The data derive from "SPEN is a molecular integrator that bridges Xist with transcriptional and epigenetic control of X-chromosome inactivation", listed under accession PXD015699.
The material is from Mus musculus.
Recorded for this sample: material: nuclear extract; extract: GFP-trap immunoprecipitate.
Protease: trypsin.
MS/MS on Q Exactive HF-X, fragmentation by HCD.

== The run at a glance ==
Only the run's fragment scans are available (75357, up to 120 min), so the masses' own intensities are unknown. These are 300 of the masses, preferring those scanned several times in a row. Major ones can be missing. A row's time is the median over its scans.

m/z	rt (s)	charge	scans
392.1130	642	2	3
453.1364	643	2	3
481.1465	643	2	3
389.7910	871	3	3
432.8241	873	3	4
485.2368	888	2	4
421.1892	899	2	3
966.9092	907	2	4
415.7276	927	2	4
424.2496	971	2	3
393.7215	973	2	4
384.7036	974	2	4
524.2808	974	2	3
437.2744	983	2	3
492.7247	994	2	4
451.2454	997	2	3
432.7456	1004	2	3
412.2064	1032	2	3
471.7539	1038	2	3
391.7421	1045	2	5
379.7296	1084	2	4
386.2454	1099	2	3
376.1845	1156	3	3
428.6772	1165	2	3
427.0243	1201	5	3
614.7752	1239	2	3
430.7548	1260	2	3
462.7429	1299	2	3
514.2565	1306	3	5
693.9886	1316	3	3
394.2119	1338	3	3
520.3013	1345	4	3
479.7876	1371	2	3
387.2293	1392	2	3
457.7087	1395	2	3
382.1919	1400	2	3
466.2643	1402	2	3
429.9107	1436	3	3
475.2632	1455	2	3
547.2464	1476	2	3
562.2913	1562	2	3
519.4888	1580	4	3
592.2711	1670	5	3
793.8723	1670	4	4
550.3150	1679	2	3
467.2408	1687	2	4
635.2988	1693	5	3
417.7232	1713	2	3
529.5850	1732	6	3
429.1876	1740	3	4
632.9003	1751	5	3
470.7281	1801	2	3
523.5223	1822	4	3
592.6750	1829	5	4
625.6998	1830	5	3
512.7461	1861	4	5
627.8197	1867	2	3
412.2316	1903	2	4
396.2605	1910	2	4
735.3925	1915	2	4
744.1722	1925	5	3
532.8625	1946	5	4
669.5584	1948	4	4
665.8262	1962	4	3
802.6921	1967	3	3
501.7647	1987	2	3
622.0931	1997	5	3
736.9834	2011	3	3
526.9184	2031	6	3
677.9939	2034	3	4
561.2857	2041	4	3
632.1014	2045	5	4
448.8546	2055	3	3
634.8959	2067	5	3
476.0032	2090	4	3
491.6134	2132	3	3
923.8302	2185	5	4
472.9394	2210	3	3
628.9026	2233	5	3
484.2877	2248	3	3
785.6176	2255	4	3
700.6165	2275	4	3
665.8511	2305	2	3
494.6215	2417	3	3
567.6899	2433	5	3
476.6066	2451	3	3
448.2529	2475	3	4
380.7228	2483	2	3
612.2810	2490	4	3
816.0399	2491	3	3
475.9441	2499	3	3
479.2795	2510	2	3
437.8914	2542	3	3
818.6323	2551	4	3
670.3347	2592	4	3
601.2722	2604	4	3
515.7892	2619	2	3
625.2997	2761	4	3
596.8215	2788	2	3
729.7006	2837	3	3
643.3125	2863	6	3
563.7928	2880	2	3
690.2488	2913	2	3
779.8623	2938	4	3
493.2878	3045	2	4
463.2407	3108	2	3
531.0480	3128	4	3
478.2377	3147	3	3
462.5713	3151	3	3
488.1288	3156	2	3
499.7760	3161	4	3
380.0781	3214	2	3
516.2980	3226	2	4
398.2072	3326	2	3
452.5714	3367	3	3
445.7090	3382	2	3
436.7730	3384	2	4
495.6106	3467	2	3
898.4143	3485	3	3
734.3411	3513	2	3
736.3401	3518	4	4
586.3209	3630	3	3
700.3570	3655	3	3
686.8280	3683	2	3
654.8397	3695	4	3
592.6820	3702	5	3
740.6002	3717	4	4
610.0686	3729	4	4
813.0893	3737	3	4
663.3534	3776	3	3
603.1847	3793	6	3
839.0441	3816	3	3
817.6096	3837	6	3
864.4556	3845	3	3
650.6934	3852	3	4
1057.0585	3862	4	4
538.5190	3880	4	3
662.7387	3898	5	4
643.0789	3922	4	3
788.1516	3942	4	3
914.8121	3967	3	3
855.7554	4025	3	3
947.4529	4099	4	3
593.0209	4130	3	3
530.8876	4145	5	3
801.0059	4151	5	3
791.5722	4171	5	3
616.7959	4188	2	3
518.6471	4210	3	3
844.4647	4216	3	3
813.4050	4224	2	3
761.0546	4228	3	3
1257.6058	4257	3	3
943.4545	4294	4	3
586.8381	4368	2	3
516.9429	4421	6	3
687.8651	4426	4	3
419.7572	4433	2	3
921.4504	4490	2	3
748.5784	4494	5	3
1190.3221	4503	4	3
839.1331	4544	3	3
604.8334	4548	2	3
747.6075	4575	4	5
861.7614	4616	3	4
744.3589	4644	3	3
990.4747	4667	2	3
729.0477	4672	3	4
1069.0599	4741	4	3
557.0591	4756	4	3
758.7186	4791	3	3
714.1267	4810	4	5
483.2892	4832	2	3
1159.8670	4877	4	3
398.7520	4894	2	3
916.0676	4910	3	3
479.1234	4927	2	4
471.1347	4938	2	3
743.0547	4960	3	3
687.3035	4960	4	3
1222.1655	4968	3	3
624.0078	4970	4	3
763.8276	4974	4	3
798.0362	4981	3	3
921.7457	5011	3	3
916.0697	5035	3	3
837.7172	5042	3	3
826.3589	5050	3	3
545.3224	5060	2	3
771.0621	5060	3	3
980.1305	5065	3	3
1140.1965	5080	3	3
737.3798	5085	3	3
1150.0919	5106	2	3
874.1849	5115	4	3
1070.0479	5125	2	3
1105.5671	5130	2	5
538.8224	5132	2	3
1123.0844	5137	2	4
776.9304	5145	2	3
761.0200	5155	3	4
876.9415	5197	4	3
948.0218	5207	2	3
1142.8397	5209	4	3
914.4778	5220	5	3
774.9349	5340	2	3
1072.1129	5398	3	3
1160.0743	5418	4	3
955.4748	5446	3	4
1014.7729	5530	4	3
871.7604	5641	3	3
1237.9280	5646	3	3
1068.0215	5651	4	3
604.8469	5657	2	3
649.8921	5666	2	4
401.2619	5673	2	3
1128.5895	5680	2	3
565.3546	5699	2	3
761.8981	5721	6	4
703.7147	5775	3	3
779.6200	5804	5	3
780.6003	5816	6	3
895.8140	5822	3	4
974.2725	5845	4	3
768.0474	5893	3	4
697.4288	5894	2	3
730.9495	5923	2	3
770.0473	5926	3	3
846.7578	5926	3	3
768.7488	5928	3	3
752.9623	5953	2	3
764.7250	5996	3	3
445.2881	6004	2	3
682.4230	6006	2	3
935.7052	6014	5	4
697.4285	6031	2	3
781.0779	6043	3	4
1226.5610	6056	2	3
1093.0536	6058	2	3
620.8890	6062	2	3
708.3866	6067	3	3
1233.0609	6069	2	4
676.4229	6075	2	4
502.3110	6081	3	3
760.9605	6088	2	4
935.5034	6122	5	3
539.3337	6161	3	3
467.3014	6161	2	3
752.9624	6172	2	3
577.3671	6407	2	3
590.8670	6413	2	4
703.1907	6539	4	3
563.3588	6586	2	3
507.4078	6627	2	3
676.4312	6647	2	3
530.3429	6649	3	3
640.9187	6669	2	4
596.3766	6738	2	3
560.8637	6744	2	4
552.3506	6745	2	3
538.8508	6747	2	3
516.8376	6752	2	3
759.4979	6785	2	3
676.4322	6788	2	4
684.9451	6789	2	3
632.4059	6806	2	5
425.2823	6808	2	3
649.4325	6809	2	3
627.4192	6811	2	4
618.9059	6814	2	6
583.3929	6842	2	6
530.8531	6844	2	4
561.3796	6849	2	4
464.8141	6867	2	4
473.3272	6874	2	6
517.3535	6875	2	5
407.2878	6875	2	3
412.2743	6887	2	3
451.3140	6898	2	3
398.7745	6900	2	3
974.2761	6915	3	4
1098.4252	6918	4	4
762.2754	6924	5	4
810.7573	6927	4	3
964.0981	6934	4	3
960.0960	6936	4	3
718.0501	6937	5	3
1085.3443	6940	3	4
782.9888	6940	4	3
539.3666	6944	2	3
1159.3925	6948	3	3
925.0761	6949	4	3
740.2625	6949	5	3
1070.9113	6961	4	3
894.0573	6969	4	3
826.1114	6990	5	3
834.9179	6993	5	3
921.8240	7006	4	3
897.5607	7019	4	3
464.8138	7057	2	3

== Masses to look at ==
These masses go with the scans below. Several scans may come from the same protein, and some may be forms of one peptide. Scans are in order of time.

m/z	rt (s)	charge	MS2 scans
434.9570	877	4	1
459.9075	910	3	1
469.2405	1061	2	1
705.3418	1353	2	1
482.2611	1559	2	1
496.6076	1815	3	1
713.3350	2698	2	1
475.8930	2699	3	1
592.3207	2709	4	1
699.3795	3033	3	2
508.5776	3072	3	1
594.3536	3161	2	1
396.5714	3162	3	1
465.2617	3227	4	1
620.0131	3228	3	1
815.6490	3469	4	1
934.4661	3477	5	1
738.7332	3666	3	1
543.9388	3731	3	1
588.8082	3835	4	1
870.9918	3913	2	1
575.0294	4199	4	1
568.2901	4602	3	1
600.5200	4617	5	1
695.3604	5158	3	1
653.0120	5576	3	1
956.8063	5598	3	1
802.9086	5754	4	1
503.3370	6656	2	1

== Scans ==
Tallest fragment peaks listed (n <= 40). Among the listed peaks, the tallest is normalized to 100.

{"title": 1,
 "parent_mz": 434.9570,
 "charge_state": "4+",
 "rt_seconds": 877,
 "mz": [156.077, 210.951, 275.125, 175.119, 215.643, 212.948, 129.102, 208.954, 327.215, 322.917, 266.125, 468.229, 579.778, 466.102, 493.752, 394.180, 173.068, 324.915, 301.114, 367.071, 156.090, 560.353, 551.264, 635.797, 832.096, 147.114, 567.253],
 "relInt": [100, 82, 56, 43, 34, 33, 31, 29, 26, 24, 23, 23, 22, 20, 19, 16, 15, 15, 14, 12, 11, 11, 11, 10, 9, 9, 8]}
Top candidate: HQQGQGDDSSHKKER
Certainty: firm, 99%
Alternatives: n/a
From: Dual specificity tyrosine-phosphorylation-regulated kinase 1A (Dyrk1a, Q61214)
Peak annotations:
  175.119 y1
  266.125 b2
  301.114 internal QGD
  394.180 b3
  493.752 y8²⁺
  551.264 y9²⁺
  560.353 y4
  579.778 y10²⁺

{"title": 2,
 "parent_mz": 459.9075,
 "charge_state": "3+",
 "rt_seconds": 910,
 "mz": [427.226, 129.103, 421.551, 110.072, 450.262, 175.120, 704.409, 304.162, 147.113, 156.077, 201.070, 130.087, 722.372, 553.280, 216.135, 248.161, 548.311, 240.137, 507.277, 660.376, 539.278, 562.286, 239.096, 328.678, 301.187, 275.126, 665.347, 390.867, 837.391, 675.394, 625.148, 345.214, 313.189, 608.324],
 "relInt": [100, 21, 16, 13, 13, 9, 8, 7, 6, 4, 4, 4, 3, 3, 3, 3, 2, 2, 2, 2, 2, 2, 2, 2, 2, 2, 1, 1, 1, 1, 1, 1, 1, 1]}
Top candidate: RKQQDGGTTGTTK
Certainty: good, 90%
Alternatives: n/a
From: Set1/Ash2 histone methyltransferase complex subunit ASH2 (Ash2l, Q91X20)
Peak annotations:
  129.103 y1-H2O
  130.087 y1-NH3
  147.113 y1
  248.161 y2
  328.678 b5²⁺
  507.277 y5
  608.324 y6
  665.347 y7
  722.372 y8
  837.391 y9

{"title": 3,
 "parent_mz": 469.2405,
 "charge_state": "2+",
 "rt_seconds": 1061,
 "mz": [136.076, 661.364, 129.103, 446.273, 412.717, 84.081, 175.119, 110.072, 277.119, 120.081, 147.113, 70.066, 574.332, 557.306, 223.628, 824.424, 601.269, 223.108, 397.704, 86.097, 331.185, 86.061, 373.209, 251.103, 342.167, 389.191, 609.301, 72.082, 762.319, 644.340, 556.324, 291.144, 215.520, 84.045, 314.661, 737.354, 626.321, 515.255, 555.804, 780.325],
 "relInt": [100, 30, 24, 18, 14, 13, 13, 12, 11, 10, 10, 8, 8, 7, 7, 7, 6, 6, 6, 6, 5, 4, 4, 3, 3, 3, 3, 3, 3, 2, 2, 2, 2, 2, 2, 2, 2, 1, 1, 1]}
Top candidate: [+42.0106]-AYSQGGGKK
Certainty: firm, 99%
Alternatives: n/a
From: Histone deacetylase 2 (Hdac2, P70288)
Peak annotations:
  84.045 imm Q-NH3
  84.081 imm K-NH3
  86.061 a1
  129.103 y1-H2O
  136.076 imm Y
  147.113 y1
  223.108 internal YS-CO
  251.103 internal YS
  277.119 b2
  331.185 y7²⁺
  412.717 y8²⁺
  446.273 y5
  557.306 y6-NH3
  574.332 y6
  644.340 y7-NH3
  661.364 y7
  824.424 y8

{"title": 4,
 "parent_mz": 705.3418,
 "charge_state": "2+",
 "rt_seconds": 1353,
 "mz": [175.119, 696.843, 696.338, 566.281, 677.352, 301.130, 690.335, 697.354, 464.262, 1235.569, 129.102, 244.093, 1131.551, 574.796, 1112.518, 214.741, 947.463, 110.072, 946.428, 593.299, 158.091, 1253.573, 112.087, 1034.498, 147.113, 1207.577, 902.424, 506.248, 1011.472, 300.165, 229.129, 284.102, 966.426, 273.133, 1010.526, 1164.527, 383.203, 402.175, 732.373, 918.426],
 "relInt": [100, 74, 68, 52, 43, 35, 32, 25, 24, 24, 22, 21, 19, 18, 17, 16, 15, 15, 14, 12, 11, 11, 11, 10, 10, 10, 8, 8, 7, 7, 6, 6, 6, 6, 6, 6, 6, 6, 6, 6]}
Top candidate: SSSPSSQREFAAR
Certainty: good, 90%
Alternatives: n/a
From: Lamina-associated polypeptide 2, isoforms alpha/zeta (Tmpo, Q61033)
Peak annotations:
  112.087 imm R-NH3
  158.091 y1-NH3
  175.119 y1
  229.129 y2-NH3
  244.093 b3-H2O
  300.165 y3-NH3
  464.262 y4
  566.281 y10-NH3²⁺
  574.796 y10²⁺
  593.299 y5
  696.338 precursor-H2O²⁺
  696.843 precursor-H2O²⁺+i
  732.373 y6-NH3
  918.426 a9
  946.428 b9
  947.463 y8-NH3
  1034.498 y9-NH3
  1131.551 y10-NH3
  1164.527 b11
  1207.577 a12
  1235.569 b12

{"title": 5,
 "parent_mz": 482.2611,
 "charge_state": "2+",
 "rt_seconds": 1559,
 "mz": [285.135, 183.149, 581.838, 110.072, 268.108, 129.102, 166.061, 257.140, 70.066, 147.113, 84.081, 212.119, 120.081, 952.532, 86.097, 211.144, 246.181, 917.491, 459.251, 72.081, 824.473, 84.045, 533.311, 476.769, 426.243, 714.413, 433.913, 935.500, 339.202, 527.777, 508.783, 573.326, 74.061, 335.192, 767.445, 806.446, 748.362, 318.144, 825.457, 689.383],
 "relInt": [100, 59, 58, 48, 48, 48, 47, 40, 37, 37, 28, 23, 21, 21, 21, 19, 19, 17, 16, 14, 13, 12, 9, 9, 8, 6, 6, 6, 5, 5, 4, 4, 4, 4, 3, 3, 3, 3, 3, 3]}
Top candidate: no reliable match

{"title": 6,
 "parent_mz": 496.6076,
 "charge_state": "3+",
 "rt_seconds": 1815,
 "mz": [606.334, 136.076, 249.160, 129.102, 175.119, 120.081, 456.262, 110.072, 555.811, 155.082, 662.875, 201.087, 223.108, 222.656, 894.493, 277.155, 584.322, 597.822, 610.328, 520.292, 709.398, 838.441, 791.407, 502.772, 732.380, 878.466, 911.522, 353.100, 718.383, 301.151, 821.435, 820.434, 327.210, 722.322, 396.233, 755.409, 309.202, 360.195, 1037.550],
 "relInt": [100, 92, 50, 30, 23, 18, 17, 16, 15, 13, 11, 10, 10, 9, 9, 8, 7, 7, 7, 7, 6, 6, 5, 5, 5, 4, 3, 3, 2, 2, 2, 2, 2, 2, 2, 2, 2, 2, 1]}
Top candidate: YITAQPLAGRQNR
Certainty: firm, 99%
Alternatives: n/a
From: Gamma-tubulin complex component 2 (Tubgcp2, Q921G8)
Peak annotations:
  136.076 imm Y
  175.119 y1
  249.160 a2
  277.155 b2
  301.151 internal TAQ
  360.195 b3-H2O
  456.262 y8²⁺
  520.292 y9²⁺
  555.811 y10²⁺
  597.822 y11-NH3²⁺
  606.334 y11²⁺
  662.875 y12²⁺
  894.493 y8-NH3
  911.522 y8

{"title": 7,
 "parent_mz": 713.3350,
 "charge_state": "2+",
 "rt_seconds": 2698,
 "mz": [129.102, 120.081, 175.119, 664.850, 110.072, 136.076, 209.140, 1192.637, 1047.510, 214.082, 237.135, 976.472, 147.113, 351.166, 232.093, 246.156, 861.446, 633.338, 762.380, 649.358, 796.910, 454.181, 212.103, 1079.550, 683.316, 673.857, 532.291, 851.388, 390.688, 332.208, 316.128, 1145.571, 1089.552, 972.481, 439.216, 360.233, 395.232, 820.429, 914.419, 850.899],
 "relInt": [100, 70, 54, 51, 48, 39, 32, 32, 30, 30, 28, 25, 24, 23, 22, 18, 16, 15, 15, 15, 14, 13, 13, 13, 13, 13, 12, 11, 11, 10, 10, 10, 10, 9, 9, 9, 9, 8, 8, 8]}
Top candidate: SSGFADVETHFTK
Certainty: firm, 99%
Alternatives: n/a
From: Zinc finger protein 280B (Zfp280b, Q505F4)
Peak annotations:
  110.072 imm H
  120.081 imm F
  129.102 y1-H2O
  147.113 y1
  214.082 b3-H2O
  232.093 b3
  395.232 y3
  532.291 y4
  633.338 y5
  762.380 y6
  861.446 y7
  976.472 y8
  1047.510 y9

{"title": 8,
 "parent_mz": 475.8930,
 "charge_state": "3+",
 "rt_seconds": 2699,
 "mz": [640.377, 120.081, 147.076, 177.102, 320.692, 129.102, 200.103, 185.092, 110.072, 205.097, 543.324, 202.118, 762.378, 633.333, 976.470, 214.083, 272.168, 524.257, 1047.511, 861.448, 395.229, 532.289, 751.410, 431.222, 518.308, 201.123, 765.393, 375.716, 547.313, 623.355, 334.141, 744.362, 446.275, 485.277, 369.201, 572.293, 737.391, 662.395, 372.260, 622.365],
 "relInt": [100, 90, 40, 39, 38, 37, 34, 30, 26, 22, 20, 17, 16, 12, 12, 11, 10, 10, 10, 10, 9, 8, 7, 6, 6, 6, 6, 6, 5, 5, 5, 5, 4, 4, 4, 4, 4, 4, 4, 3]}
The same neutral mass as scan 7, in a different charge state and at about the same time. The peaks in common include scan 7's y3, y4, y5, y6, y7, y8 and y9.
Top candidate: SSGFADVETHFTK
Certainty: firm, 99%
Alternatives: n/a
From: Zinc finger protein 280B (Zfp280b, Q505F4)
Peak annotations:
  110.072 imm H
  120.081 imm F
  129.102 y1-H2O
  147.076 a2
  214.083 b3-H2O
  334.141 internal FAD
  395.229 y3
  431.222 y7²⁺
  524.257 y9²⁺
  532.289 y4
  633.333 y5
  744.362 y6-H2O
  762.378 y6
  861.448 y7
  976.470 y8
  1047.511 y9

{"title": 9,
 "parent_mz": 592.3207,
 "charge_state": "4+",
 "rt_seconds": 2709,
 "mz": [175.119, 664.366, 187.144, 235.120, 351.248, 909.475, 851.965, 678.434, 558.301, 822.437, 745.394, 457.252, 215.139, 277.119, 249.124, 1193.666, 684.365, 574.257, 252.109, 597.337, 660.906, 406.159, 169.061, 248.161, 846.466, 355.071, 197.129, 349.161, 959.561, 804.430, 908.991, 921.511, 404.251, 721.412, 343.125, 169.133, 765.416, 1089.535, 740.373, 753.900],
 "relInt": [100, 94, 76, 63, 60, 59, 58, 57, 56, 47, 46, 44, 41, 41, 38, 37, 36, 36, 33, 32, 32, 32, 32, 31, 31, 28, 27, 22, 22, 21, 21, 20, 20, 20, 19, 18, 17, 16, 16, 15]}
Top candidate: ITTPHNPVQGQPHLNGISNITK
Certainty: good, 90%
Alternatives: n/a
From: Poly(A) polymerase gamma (Papolg, Q6PCL9)
Peak annotations:
  187.144 a2
  197.129 b2-H2O
  215.139 b2
  248.161 y2
  349.161 internal PHN
  597.337 y11²⁺
  684.365 y19³⁺
  745.394 y14-NH3²⁺
  753.900 y14²⁺
  846.466 y8
  851.965 y16²⁺
  908.991 y17²⁺
  959.561 y9
  1193.666 y11

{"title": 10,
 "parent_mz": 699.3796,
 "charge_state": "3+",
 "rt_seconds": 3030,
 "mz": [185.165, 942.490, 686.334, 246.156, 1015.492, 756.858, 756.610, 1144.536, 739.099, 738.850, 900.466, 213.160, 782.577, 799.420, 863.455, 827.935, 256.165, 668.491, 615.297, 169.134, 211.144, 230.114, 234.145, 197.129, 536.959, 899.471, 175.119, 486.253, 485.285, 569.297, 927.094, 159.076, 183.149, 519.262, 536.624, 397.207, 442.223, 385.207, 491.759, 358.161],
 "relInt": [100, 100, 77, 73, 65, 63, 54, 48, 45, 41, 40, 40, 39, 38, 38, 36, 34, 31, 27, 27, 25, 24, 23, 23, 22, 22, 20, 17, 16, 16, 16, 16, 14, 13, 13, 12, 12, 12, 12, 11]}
Top candidate: LVSAAASPSLIRETTTTYSK
Certainty: good, 90%
Alternatives: n/a
From: Lamina-associated polypeptide 2, isoforms alpha/zeta (Tmpo, Q61033)
Peak annotations:
  185.165 a2
  213.160 b2
  230.114 internal SAA
  234.145 y2
  385.207 internal SPSL
  397.207 y3
  827.935 y15²⁺
  863.455 y16²⁺
  942.490 y18²⁺

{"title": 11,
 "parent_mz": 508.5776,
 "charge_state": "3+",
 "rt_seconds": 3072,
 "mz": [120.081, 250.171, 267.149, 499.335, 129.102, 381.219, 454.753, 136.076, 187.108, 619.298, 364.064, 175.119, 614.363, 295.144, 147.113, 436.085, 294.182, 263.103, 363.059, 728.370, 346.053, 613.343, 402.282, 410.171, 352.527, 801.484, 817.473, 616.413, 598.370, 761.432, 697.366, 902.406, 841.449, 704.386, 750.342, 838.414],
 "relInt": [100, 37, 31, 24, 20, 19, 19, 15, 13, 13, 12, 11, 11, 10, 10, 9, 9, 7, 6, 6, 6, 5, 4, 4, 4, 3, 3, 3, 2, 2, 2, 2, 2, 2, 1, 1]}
Top candidate: unknown

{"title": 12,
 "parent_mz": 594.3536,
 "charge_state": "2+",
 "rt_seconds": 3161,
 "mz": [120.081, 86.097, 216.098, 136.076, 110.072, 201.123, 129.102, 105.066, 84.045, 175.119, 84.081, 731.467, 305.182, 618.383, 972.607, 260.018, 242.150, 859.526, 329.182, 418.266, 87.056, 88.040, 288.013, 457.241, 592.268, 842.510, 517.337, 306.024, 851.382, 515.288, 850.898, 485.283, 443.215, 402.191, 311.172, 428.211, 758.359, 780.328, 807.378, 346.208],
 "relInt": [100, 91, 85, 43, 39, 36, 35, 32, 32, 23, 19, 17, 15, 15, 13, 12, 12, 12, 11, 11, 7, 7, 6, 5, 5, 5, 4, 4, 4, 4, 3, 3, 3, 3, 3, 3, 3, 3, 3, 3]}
Top candidate: SQLQITVISAK
Certainty: firm, 99%
Alternatives: n/a
From: E3 ubiquitin-protein ligase Itchy (Itch, Q8C863)
Peak annotations:
  84.045 imm Q-NH3
  84.081 imm K-NH3
  86.097 imm L/I
  129.102 y1-H2O
  201.123 y2-NH3
  216.098 b2
  242.150 internal QL
  305.182 y3
  311.172 b3-H2O
  329.182 b3
  418.266 y4
  457.241 b4
  517.337 y5
  618.383 y6
  731.467 y7
  859.526 y8
  972.607 y9

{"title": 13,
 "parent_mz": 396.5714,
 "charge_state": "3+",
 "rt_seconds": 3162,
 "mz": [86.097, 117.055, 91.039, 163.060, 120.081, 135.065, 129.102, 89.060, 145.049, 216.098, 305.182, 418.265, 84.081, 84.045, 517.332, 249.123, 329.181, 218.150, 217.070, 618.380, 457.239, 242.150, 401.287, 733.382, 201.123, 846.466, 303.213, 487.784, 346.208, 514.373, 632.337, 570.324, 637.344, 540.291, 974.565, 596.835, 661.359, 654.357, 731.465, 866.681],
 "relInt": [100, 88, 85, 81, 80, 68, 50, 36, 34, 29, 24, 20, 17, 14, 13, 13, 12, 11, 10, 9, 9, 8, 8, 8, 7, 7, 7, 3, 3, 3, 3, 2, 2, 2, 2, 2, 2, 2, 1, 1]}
Same neutral mass as scan 12, in a different charge state and at about the same time. The peaks in common include scan 12's b2, b3, b4, y3, y4, y5, y6 and y7.
Top candidate: SQLQITVISAK
Certainty: firm, 99%
Alternatives: n/a
From: E3 ubiquitin-protein ligase Itchy (Itch, Q8C863)
Peak annotations:
  84.045 imm Q-NH3
  84.081 imm K-NH3
  86.097 imm L/I
  129.102 y1-H2O
  201.123 y2-NH3
  216.098 b2
  218.150 y2
  305.182 y3
  329.181 b3
  418.265 y4
  457.239 b4
  517.332 y5
  570.324 b5
  618.380 y6
  731.465 y7

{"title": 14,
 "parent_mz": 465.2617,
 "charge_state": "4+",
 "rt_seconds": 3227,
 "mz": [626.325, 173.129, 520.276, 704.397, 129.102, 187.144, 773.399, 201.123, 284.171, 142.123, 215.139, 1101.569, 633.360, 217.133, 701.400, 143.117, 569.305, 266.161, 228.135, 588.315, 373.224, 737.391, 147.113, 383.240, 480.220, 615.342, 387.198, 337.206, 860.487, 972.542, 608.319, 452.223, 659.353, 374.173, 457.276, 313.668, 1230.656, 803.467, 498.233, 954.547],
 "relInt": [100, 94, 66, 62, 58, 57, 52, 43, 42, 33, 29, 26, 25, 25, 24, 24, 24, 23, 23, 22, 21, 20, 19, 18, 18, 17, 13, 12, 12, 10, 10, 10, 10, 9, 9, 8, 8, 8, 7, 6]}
Top candidate: LTVAPFKGGTLFGGEVHK
Certainty: firm, 99%
Alternatives: n/a
From: Lamina-associated polypeptide 2, isoforms alpha/zeta (Tmpo, Q61033)
Peak annotations:
  129.102 y1-H2O
  147.113 y1
  173.129 internal TV-CO
  187.144 a2
  201.123 internal TV
  215.139 b2
  266.161 y2-H2O
  284.171 y2
  313.668 y6²⁺
  373.224 internal PFK
  383.240 y3
  387.198 y7²⁺
  569.305 y5
  588.315 internal PFKGGT
  608.319 y6-H2O
  615.342 y12²⁺
  626.325 y6
  737.391 y14²⁺
  773.399 y7
  954.547 b10-H2O
  972.542 b10
  1101.569 y11

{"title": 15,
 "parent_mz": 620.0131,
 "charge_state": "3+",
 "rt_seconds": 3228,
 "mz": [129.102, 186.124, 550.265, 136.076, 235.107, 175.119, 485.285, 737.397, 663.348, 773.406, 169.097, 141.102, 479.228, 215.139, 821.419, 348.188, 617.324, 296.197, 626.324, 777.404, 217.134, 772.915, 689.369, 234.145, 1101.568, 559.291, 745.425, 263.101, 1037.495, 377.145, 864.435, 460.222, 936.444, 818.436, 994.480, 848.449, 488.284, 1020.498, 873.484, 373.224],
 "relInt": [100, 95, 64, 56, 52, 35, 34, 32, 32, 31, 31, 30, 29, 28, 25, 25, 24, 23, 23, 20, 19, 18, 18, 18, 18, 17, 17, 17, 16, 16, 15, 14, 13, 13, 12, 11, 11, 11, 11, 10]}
Same neutral mass as scan 14, in a different charge state and at about the same time. Shared peaks include that scan's b2, y6, y11 and y14²⁺.
Top candidate: LTVAPFKGGTLFGGEVHK
Certainty: good, 90%
Alternatives: n/a
From: Lamina-associated polypeptide 2, isoforms alpha/zeta (Tmpo, Q61033)
Peak annotations:
  129.102 y1-H2O
  215.139 b2
  296.197 b3-H2O
  626.324 y6
  737.397 y14²⁺
  772.915 y15²⁺
  1101.568 y11

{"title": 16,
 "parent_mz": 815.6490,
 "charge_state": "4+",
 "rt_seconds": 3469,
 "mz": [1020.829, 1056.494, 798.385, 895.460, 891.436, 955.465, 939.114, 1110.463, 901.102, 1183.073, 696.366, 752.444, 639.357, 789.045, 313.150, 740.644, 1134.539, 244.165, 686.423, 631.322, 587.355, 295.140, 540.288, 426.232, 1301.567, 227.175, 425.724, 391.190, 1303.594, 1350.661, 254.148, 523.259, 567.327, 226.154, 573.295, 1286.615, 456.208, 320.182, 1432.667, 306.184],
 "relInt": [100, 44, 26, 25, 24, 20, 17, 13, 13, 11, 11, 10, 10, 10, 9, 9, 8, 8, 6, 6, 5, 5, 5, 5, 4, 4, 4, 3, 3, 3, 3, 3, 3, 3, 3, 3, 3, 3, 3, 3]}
Top candidate: AQPLRAEEPGVSDQSVFSSEREVLQESER
Certainty: good, 90%
Alternatives: n/a
From: Lamina-associated polypeptide 2, isoforms alpha/zeta (Tmpo, Q61033)
Peak annotations:
  254.148 internal PGV
  391.190 y3
  456.208 internal PGVSD
  567.327 internal PLRAE
  573.295 y9²⁺
  696.366 internal PLRAEE
  789.045 y21³⁺
  798.385 y13²⁺
  891.436 y15²⁺
  895.460 b8
  955.465 y16²⁺
  1020.829 y27³⁺
  1056.494 y18²⁺
  1134.539 y20²⁺
  1183.073 y21²⁺
  1303.594 y23-NH3²⁺
  1350.661 b13

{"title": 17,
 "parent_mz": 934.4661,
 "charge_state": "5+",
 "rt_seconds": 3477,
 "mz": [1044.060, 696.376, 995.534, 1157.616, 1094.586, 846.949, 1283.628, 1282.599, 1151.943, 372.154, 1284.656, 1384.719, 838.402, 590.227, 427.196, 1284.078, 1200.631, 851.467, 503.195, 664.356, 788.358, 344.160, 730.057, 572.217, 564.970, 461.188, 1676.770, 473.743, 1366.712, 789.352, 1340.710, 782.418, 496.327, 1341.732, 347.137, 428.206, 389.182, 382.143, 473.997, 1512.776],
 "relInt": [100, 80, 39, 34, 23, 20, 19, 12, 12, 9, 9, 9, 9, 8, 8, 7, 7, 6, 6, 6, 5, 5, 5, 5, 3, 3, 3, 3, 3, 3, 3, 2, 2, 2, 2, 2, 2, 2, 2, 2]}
Top candidate: no peptide assigned

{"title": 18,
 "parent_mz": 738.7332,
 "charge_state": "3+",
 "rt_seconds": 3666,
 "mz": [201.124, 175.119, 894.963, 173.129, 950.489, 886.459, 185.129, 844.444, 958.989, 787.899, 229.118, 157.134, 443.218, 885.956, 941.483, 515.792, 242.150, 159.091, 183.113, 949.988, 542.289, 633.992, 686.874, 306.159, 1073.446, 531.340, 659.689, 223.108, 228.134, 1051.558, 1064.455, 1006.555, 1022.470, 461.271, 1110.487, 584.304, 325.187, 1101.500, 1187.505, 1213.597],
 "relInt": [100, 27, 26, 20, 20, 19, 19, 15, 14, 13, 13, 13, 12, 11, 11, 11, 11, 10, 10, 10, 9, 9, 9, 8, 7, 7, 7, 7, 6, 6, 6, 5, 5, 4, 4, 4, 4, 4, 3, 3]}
Top candidate: LAIQTISDNLDLRDDSRLR
Certainty: firm, 99%
Alternatives: n/a
From: Poly(A) polymerase gamma (Papolg, Q6PCL9)
Peak annotations:
  157.134 a2
  173.129 internal IS-CO
  175.119 y1
  183.113 internal IS-H2O
  185.129 b2
  201.124 internal IS
  228.134 internal NL
  229.118 internal LD
  242.150 internal IQ
  515.792 y8²⁺
  531.340 y4
  686.874 y11²⁺
  787.899 y13²⁺
  844.444 y14²⁺
  885.956 b16²⁺
  886.459 y15-NH3²⁺
  894.963 y15²⁺
  949.988 y16-H2O²⁺
  950.489 y16-NH3²⁺
  958.989 y16²⁺

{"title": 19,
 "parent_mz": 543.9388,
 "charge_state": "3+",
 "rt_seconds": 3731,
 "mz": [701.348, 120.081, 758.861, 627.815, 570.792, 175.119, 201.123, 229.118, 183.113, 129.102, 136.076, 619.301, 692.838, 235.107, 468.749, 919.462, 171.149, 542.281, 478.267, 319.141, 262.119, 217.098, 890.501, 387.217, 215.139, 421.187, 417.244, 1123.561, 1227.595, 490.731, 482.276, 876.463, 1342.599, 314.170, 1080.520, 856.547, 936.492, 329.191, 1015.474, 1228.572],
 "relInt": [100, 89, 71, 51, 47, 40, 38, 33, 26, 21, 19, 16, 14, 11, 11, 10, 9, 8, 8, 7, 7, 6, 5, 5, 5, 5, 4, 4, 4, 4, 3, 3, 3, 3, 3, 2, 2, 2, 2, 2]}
Top candidate: LDFNGFYAERLER
Certainty: firm, 99%
Alternatives: n/a
From: Gamma-tubulin complex component 2 (Tubgcp2, Q921G8)
Peak annotations:
  120.081 imm F
  136.076 imm Y
  175.119 y1
  201.123 a2
  229.118 b2
  235.107 internal YA
  262.119 internal FN
  319.141 internal FNG
  387.217 y6²⁺
  417.244 y3
  468.749 y7²⁺
  542.281 y8²⁺
  570.792 y9²⁺
  619.301 y10-NH3²⁺
  627.815 y10²⁺
  692.838 y11-NH3²⁺
  701.348 y11²⁺
  758.861 y12²⁺
  919.462 y7-NH3
  936.492 y7
  1123.561 y9-NH3

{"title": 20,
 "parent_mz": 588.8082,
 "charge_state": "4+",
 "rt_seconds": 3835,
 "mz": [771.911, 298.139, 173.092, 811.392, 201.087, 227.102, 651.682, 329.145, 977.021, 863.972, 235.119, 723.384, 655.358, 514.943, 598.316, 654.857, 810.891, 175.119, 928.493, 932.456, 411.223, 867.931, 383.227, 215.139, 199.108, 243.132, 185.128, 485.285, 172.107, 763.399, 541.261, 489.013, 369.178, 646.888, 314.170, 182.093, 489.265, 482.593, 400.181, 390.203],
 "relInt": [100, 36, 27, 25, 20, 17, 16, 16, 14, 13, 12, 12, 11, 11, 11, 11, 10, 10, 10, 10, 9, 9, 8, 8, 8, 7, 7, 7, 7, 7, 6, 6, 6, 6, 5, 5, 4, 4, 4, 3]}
Top candidate: AEQAPEALPHLSPEALGYFRR
Certainty: firm, 99%
Alternatives: n/a
From: Nucleolar protein 9 (Nop9, Q8BMC4)
Peak annotations:
  173.092 a2
  175.119 y1
  185.128 internal AL
  199.108 internal PE-CO
  201.087 b2
  227.102 internal PE
  235.119 internal PH
  298.139 internal APE
  314.170 internal EAL
  329.145 b3
  369.178 internal APEA
  400.181 b4
  411.223 internal PEAL
  482.593 y12³⁺
  514.943 y13³⁺
  598.316 y10²⁺
  651.682 y17³⁺
  654.857 y11²⁺
  655.358 y11²⁺+i
  723.384 y12²⁺
  763.399 y13-NH3²⁺
  771.911 y13²⁺
  863.972 y15²⁺
  928.493 y16²⁺
  977.021 y17²⁺

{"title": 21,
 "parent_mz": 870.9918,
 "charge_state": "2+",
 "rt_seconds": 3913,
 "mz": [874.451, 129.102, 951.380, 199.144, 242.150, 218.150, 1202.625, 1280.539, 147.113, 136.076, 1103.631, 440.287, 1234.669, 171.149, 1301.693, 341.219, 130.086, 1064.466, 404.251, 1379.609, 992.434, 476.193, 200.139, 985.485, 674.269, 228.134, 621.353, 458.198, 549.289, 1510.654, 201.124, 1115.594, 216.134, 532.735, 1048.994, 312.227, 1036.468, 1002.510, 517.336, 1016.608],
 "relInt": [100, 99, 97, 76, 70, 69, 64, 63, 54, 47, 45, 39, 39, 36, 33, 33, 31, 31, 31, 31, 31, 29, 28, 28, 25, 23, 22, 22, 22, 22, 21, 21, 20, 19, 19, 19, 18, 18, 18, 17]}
Top candidate: VVIQVSLQPVESESVK
Certainty: firm, 99%
Alternatives: n/a
From: Zinc finger protein 280B (Zfp280b, Q505F4)
Peak annotations:
  129.102 y1-H2O
  130.086 y1-NH3
  147.113 y1
  171.149 a2
  199.144 b2
  312.227 b3
  341.219 internal VIQ
  440.287 b4
  549.289 y5
  874.451 y8
  985.485 y9-NH3
  1002.510 y9
  1115.594 y10
  1202.625 y11
  1301.693 y12
Probably mixed in: GREDESYNISEVMSKEEILSVAK (3+), giving y2 218.150, y4 404.251, b4 458.198, y5 517.336, b6 674.269, b8 951.380, b9 1064.466, y10 1103.631, y11 1234.669, b11 1280.539, b12 1379.609, b13 1510.654

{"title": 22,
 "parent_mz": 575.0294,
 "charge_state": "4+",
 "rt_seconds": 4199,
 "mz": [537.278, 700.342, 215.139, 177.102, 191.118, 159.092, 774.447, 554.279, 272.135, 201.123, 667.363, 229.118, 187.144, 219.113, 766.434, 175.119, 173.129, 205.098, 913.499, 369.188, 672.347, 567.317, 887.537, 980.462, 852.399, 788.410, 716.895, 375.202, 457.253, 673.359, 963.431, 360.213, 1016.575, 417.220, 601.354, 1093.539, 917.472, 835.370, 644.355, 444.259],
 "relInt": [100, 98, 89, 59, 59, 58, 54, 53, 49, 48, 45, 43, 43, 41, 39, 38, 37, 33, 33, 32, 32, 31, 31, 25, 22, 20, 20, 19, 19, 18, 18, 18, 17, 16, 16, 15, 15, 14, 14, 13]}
Top candidate: RDPPAYVEEFLQQYNHYK
Certainty: good, 90%
Alternatives: n/a
From: Protein SDA1 homolog (Sdad1, Q80UZ2)
Peak annotations:
  272.135 b2
  369.188 b3
  537.278 b5
  672.347 a6
  700.342 b6
  835.370 y6-NH3
  852.399 y6
  963.431 y7-NH3
  980.462 y7
  1093.539 y8
Probably mixed in: VTMLRPKEDENSWFNLFVIHQNR (5+), giving y1 175.119, b2 201.123, y3 417.220, y4 554.279, y5 667.363, y6 766.434, y7 913.499

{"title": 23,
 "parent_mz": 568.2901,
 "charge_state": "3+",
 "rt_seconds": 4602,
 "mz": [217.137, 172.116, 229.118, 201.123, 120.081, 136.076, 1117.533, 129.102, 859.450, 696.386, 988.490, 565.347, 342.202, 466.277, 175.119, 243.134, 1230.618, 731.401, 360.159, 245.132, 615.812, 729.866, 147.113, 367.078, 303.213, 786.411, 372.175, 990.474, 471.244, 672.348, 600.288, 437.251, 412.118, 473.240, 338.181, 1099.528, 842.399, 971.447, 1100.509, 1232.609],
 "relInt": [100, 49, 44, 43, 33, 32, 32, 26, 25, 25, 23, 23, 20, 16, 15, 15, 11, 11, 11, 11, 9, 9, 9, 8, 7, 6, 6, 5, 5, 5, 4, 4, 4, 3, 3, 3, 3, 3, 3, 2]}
Top candidate: MIDLLEEYMVYRK
Certainty: firm, 99%
Alternatives: n/a
From: Chromatin-remodeling ATPase INO80 (Ino80, Q6ZPV2)
Peak annotations:
  129.102 y1-H2O
  136.076 imm Y
  147.113 y1
  201.123 internal ID-CO
  217.137 a2
  229.118 internal ID
  243.134 internal LE
  245.132 b2
  303.213 y2
  342.202 internal IDL
  360.159 b3
  372.175 internal LEE
  466.277 y3
  471.244 internal DLLE
  473.240 b4
  565.347 y4
  615.812 y9²⁺
  672.348 y10²⁺
  696.386 y5
  729.866 y11²⁺
  786.411 y12²⁺
  859.450 y6
  988.490 y7
  1099.528 y8-H2O
  1100.509 y8-NH3
  1117.533 y8
  1230.618 y9

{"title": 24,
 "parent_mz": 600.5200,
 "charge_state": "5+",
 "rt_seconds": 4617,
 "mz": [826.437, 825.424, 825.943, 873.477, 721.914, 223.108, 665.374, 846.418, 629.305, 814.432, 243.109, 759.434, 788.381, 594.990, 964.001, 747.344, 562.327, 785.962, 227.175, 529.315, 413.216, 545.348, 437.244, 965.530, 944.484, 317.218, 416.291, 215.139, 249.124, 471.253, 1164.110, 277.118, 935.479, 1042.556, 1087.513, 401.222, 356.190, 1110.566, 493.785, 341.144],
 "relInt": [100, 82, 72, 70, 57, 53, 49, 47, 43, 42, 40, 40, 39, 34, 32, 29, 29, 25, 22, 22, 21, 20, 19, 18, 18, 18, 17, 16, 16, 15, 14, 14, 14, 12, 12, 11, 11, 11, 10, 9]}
Top candidate: LIDAMKPFGVFEDEEELNHRLVVLGK
Certainty: tentative, 60%
Alternatives: n/a
From: Poly(A) polymerase gamma (Papolg, Q6PCL9), if the peptide is right
Peak annotations:
  227.175 b2
  317.218 y3
  401.222 internal PFGV
  416.291 y4
  788.381 b14-NH3²⁺
  825.943 y14²⁺
  826.437 y14²⁺+i
  964.001 y16²⁺
  1164.110 y20²⁺
Probably mixed in: TTFDKLETDTHWVPVSWLHS (4+), giving y2 243.109, y3 356.190, y5 629.305, y7 825.424, y9 1110.566

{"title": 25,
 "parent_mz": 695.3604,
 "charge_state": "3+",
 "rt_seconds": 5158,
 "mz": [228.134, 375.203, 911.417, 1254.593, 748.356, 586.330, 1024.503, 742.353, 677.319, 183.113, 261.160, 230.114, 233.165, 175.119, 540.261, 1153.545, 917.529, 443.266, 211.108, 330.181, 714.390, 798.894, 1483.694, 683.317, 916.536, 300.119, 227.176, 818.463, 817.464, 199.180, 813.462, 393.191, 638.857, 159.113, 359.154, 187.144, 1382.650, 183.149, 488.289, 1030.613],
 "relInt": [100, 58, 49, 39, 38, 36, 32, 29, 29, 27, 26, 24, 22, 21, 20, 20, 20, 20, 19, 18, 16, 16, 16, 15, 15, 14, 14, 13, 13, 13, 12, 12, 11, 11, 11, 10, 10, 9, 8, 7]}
Top candidate: LNFLITQTELYAHFMSR
Certainty: firm, 99%
Alternatives: n/a
From: Chromatin-remodeling ATPase INO80 (Ino80, Q6ZPV2)
Peak annotations:
  175.119 y1
  199.180 internal LI-CO
  211.108 b2-NH3
  227.176 internal LI
  228.134 b2
  230.114 internal TQ
  233.165 internal FL-CO
  261.160 internal FL
  359.154 internal QTE
  375.203 b3
  393.191 y3
  488.289 b4
  540.261 y4
  677.319 y5
  683.317 y11-NH3²⁺
  742.353 y12²⁺
  748.356 y6
  798.894 y13²⁺
  911.417 y7
  1024.503 y8
  1153.545 y9
  1254.593 y10
  1382.650 y11
  1483.694 y12

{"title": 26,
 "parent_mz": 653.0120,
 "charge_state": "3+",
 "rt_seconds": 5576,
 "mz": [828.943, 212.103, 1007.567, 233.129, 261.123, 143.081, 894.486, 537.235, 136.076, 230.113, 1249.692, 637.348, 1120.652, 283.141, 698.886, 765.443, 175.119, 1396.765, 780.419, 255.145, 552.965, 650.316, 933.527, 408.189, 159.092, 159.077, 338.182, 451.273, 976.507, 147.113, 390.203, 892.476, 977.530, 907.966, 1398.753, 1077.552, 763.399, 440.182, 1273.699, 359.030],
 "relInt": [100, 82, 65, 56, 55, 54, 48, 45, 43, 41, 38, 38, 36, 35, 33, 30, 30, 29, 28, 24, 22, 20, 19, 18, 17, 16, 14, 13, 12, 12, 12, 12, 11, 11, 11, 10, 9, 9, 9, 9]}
Top candidate: AASAPYFEILEKWIYR
Certainty: firm, 99%
Alternatives: n/a
From: Gamma-tubulin complex component 2 (Tubgcp2, Q921G8)
Peak annotations:
  136.076 imm Y
  143.081 b2
  159.077 internal AS
  159.092 imm W
  175.119 y1
  212.103 b3-H2O
  230.113 b3
  233.129 internal PY-CO
  261.123 internal PY
  283.141 b4-H2O
  338.182 y2
  390.203 internal FEI
  408.189 internal PYF
  440.182 internal YFE
  537.235 internal PYFE
  637.348 y4
  650.316 internal PYFEI
  698.886 y10²⁺
  763.399 internal PYFEIL
  765.443 y5
  780.419 y11²⁺
  828.943 y12²⁺
  894.486 y6
  1007.567 y7
  1120.652 y8
  1249.692 y9
  1396.765 y10

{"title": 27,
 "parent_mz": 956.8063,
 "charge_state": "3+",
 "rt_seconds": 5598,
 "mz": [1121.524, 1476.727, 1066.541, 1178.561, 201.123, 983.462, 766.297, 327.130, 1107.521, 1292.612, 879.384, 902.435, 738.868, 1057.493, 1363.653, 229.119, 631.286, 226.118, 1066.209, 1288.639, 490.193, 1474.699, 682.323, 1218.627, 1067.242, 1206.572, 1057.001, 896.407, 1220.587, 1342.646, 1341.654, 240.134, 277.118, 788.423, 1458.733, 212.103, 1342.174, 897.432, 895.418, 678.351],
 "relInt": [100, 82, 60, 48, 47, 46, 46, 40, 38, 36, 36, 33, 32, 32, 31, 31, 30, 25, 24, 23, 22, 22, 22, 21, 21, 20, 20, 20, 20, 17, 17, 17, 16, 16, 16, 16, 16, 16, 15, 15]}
Top candidate: EKDDASERGYVILPNDYFEIVEVPA
Certainty: good, 90%
Alternatives: n/a
From: THAP domain-containing protein 1 (Thap1, Q8CHW1)
Peak annotations:
  240.134 b2-H2O
  327.130 internal PND
  490.193 internal PNDY
  682.323 b12²⁺
  738.868 b13²⁺
  983.462 b17²⁺
  1057.001 b18²⁺
  1066.541 y9
  1121.524 b19²⁺
  1341.654 b23²⁺
  1363.653 b12
  1458.733 b13-H2O
  1476.727 b13

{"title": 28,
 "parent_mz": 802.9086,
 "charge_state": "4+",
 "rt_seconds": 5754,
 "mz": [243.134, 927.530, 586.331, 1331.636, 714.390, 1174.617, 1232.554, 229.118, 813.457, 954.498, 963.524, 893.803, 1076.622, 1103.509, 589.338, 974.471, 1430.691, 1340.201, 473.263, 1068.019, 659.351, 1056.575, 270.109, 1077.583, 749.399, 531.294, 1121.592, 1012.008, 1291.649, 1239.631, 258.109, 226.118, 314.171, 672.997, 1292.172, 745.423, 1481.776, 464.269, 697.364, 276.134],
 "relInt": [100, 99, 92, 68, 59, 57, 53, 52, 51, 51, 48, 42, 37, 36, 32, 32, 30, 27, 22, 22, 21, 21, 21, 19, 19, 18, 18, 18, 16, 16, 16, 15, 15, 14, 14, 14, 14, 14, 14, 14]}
Top candidate: IEASEPSFPLHESILKVVEEEWQQIDR
Certainty: good, 90%
Alternatives: n/a
From: Lamina-associated polypeptide 2, isoforms alpha/zeta (Tmpo, Q61033)
Peak annotations:
  243.134 b2
  314.171 b3
  531.294 y4
  659.351 y5
  893.803 y22³⁺
  974.471 y7
  1103.509 y8
  1174.617 y19²⁺
  1232.554 y9
  1239.631 y20-NH3²⁺
  1291.649 y21²⁺
  1331.636 y10
  1340.201 y22²⁺
  1430.691 y11
Probably mixed in: HIGNDIVTIIFQEPGALPFTPK (3+), giving y5 589.338, b7 749.399, y9 927.530, b9 963.524, y10 1056.575

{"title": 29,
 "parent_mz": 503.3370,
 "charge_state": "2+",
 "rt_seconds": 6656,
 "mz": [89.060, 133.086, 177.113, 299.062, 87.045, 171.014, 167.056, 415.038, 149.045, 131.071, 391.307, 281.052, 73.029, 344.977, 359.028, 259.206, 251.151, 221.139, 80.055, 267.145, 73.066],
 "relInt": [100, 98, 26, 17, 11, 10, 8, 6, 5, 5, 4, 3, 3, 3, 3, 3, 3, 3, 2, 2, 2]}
Top candidate: none found

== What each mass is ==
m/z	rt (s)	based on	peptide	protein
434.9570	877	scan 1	HQQGQGDDSSHKKER	Dyrk1a
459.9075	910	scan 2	RKQQDGGTTGTTK	Ash2l
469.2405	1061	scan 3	[+42.0106]-AYSQGGGKK	Hdac2
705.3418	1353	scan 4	SSSPSSQREFAAR	Tmpo
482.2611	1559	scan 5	unassigned	-
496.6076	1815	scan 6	YITAQPLAGRQNR	Tubgcp2
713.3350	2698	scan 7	SSGFADVETHFTK	Zfp280b
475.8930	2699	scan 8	SSGFADVETHFTK	Zfp280b
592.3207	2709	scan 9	ITTPHNPVQGQPHLNGISNITK	Papolg
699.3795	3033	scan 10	LVSAAASPSLIRETTTTYSK	Tmpo
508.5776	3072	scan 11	unassigned	-
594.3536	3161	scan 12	SQLQITVISAK	Itch
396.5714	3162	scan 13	SQLQITVISAK	Itch
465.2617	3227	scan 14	LTVAPFKGGTLFGGEVHK	Tmpo
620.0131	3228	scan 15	LTVAPFKGGTLFGGEVHK	Tmpo
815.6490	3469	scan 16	AQPLRAEEPGVSDQSVFSSEREVLQESER	Tmpo
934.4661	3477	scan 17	unassigned	-
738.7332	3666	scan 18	LAIQTISDNLDLRDDSRLR	Papolg
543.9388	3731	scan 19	LDFNGFYAERLER	Tubgcp2
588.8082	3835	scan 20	AEQAPEALPHLSPEALGYFRR	Nop9
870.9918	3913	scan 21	VVIQVSLQPVESESVK	Zfp280b
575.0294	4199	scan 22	RDPPAYVEEFLQQYNHYK	Sdad1
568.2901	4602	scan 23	MIDLLEEYMVYRK	Ino80
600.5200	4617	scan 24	LIDAMKPFGVFEDEEELNHRLVVLGK (uncertain)	Papolg, if the peptide is right
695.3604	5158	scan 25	LNFLITQTELYAHFMSR	Ino80
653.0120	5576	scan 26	AASAPYFEILEKWIYR	Tubgcp2
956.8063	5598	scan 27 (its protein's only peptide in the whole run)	EKDDASERGYVILPNDYFEIVEVPA	Thap1 (rests on one peptide)
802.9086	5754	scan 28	IEASEPSFPLHESILKVVEEEWQQIDR	Tmpo
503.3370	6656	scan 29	unassigned	-

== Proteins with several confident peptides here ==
- Scans 4, 10, 14, 15, 16 and 28: 5 peptides of Lamina-associated polypeptide 2, isoforms alpha/zeta (Tmpo, Q61033). These scans cover residues 289-321, 335-363, 484-510 and 667-684 of its 693 residues.
- Scans 6, 19 and 26: 3 peptides of Gamma-tubulin complex component 2 (Tubgcp2, Q921G8). These scans cover residues 232-244, 382-397 and 862-874 of its 905 residues.
- Scans 7, 8 and 21: 2 peptides of Zinc finger protein 280B (Zfp280b, Q505F4). These scans cover residues 403-415 and 492-507 of its 534 residues.
- Scans 9 and 18: 2 peptides of Poly(A) polymerase gamma (Papolg, Q6PCL9). These scans cover residues 172-190 and 621-642 of its 739 residues. Scan 24 may belong here too.
- Scans 23 and 25: 2 peptides of Chromatin-remodeling ATPase INO80 (Ino80, Q6ZPV2). These scans cover residues 387-403 and 1132-1144 of its 1559 residues.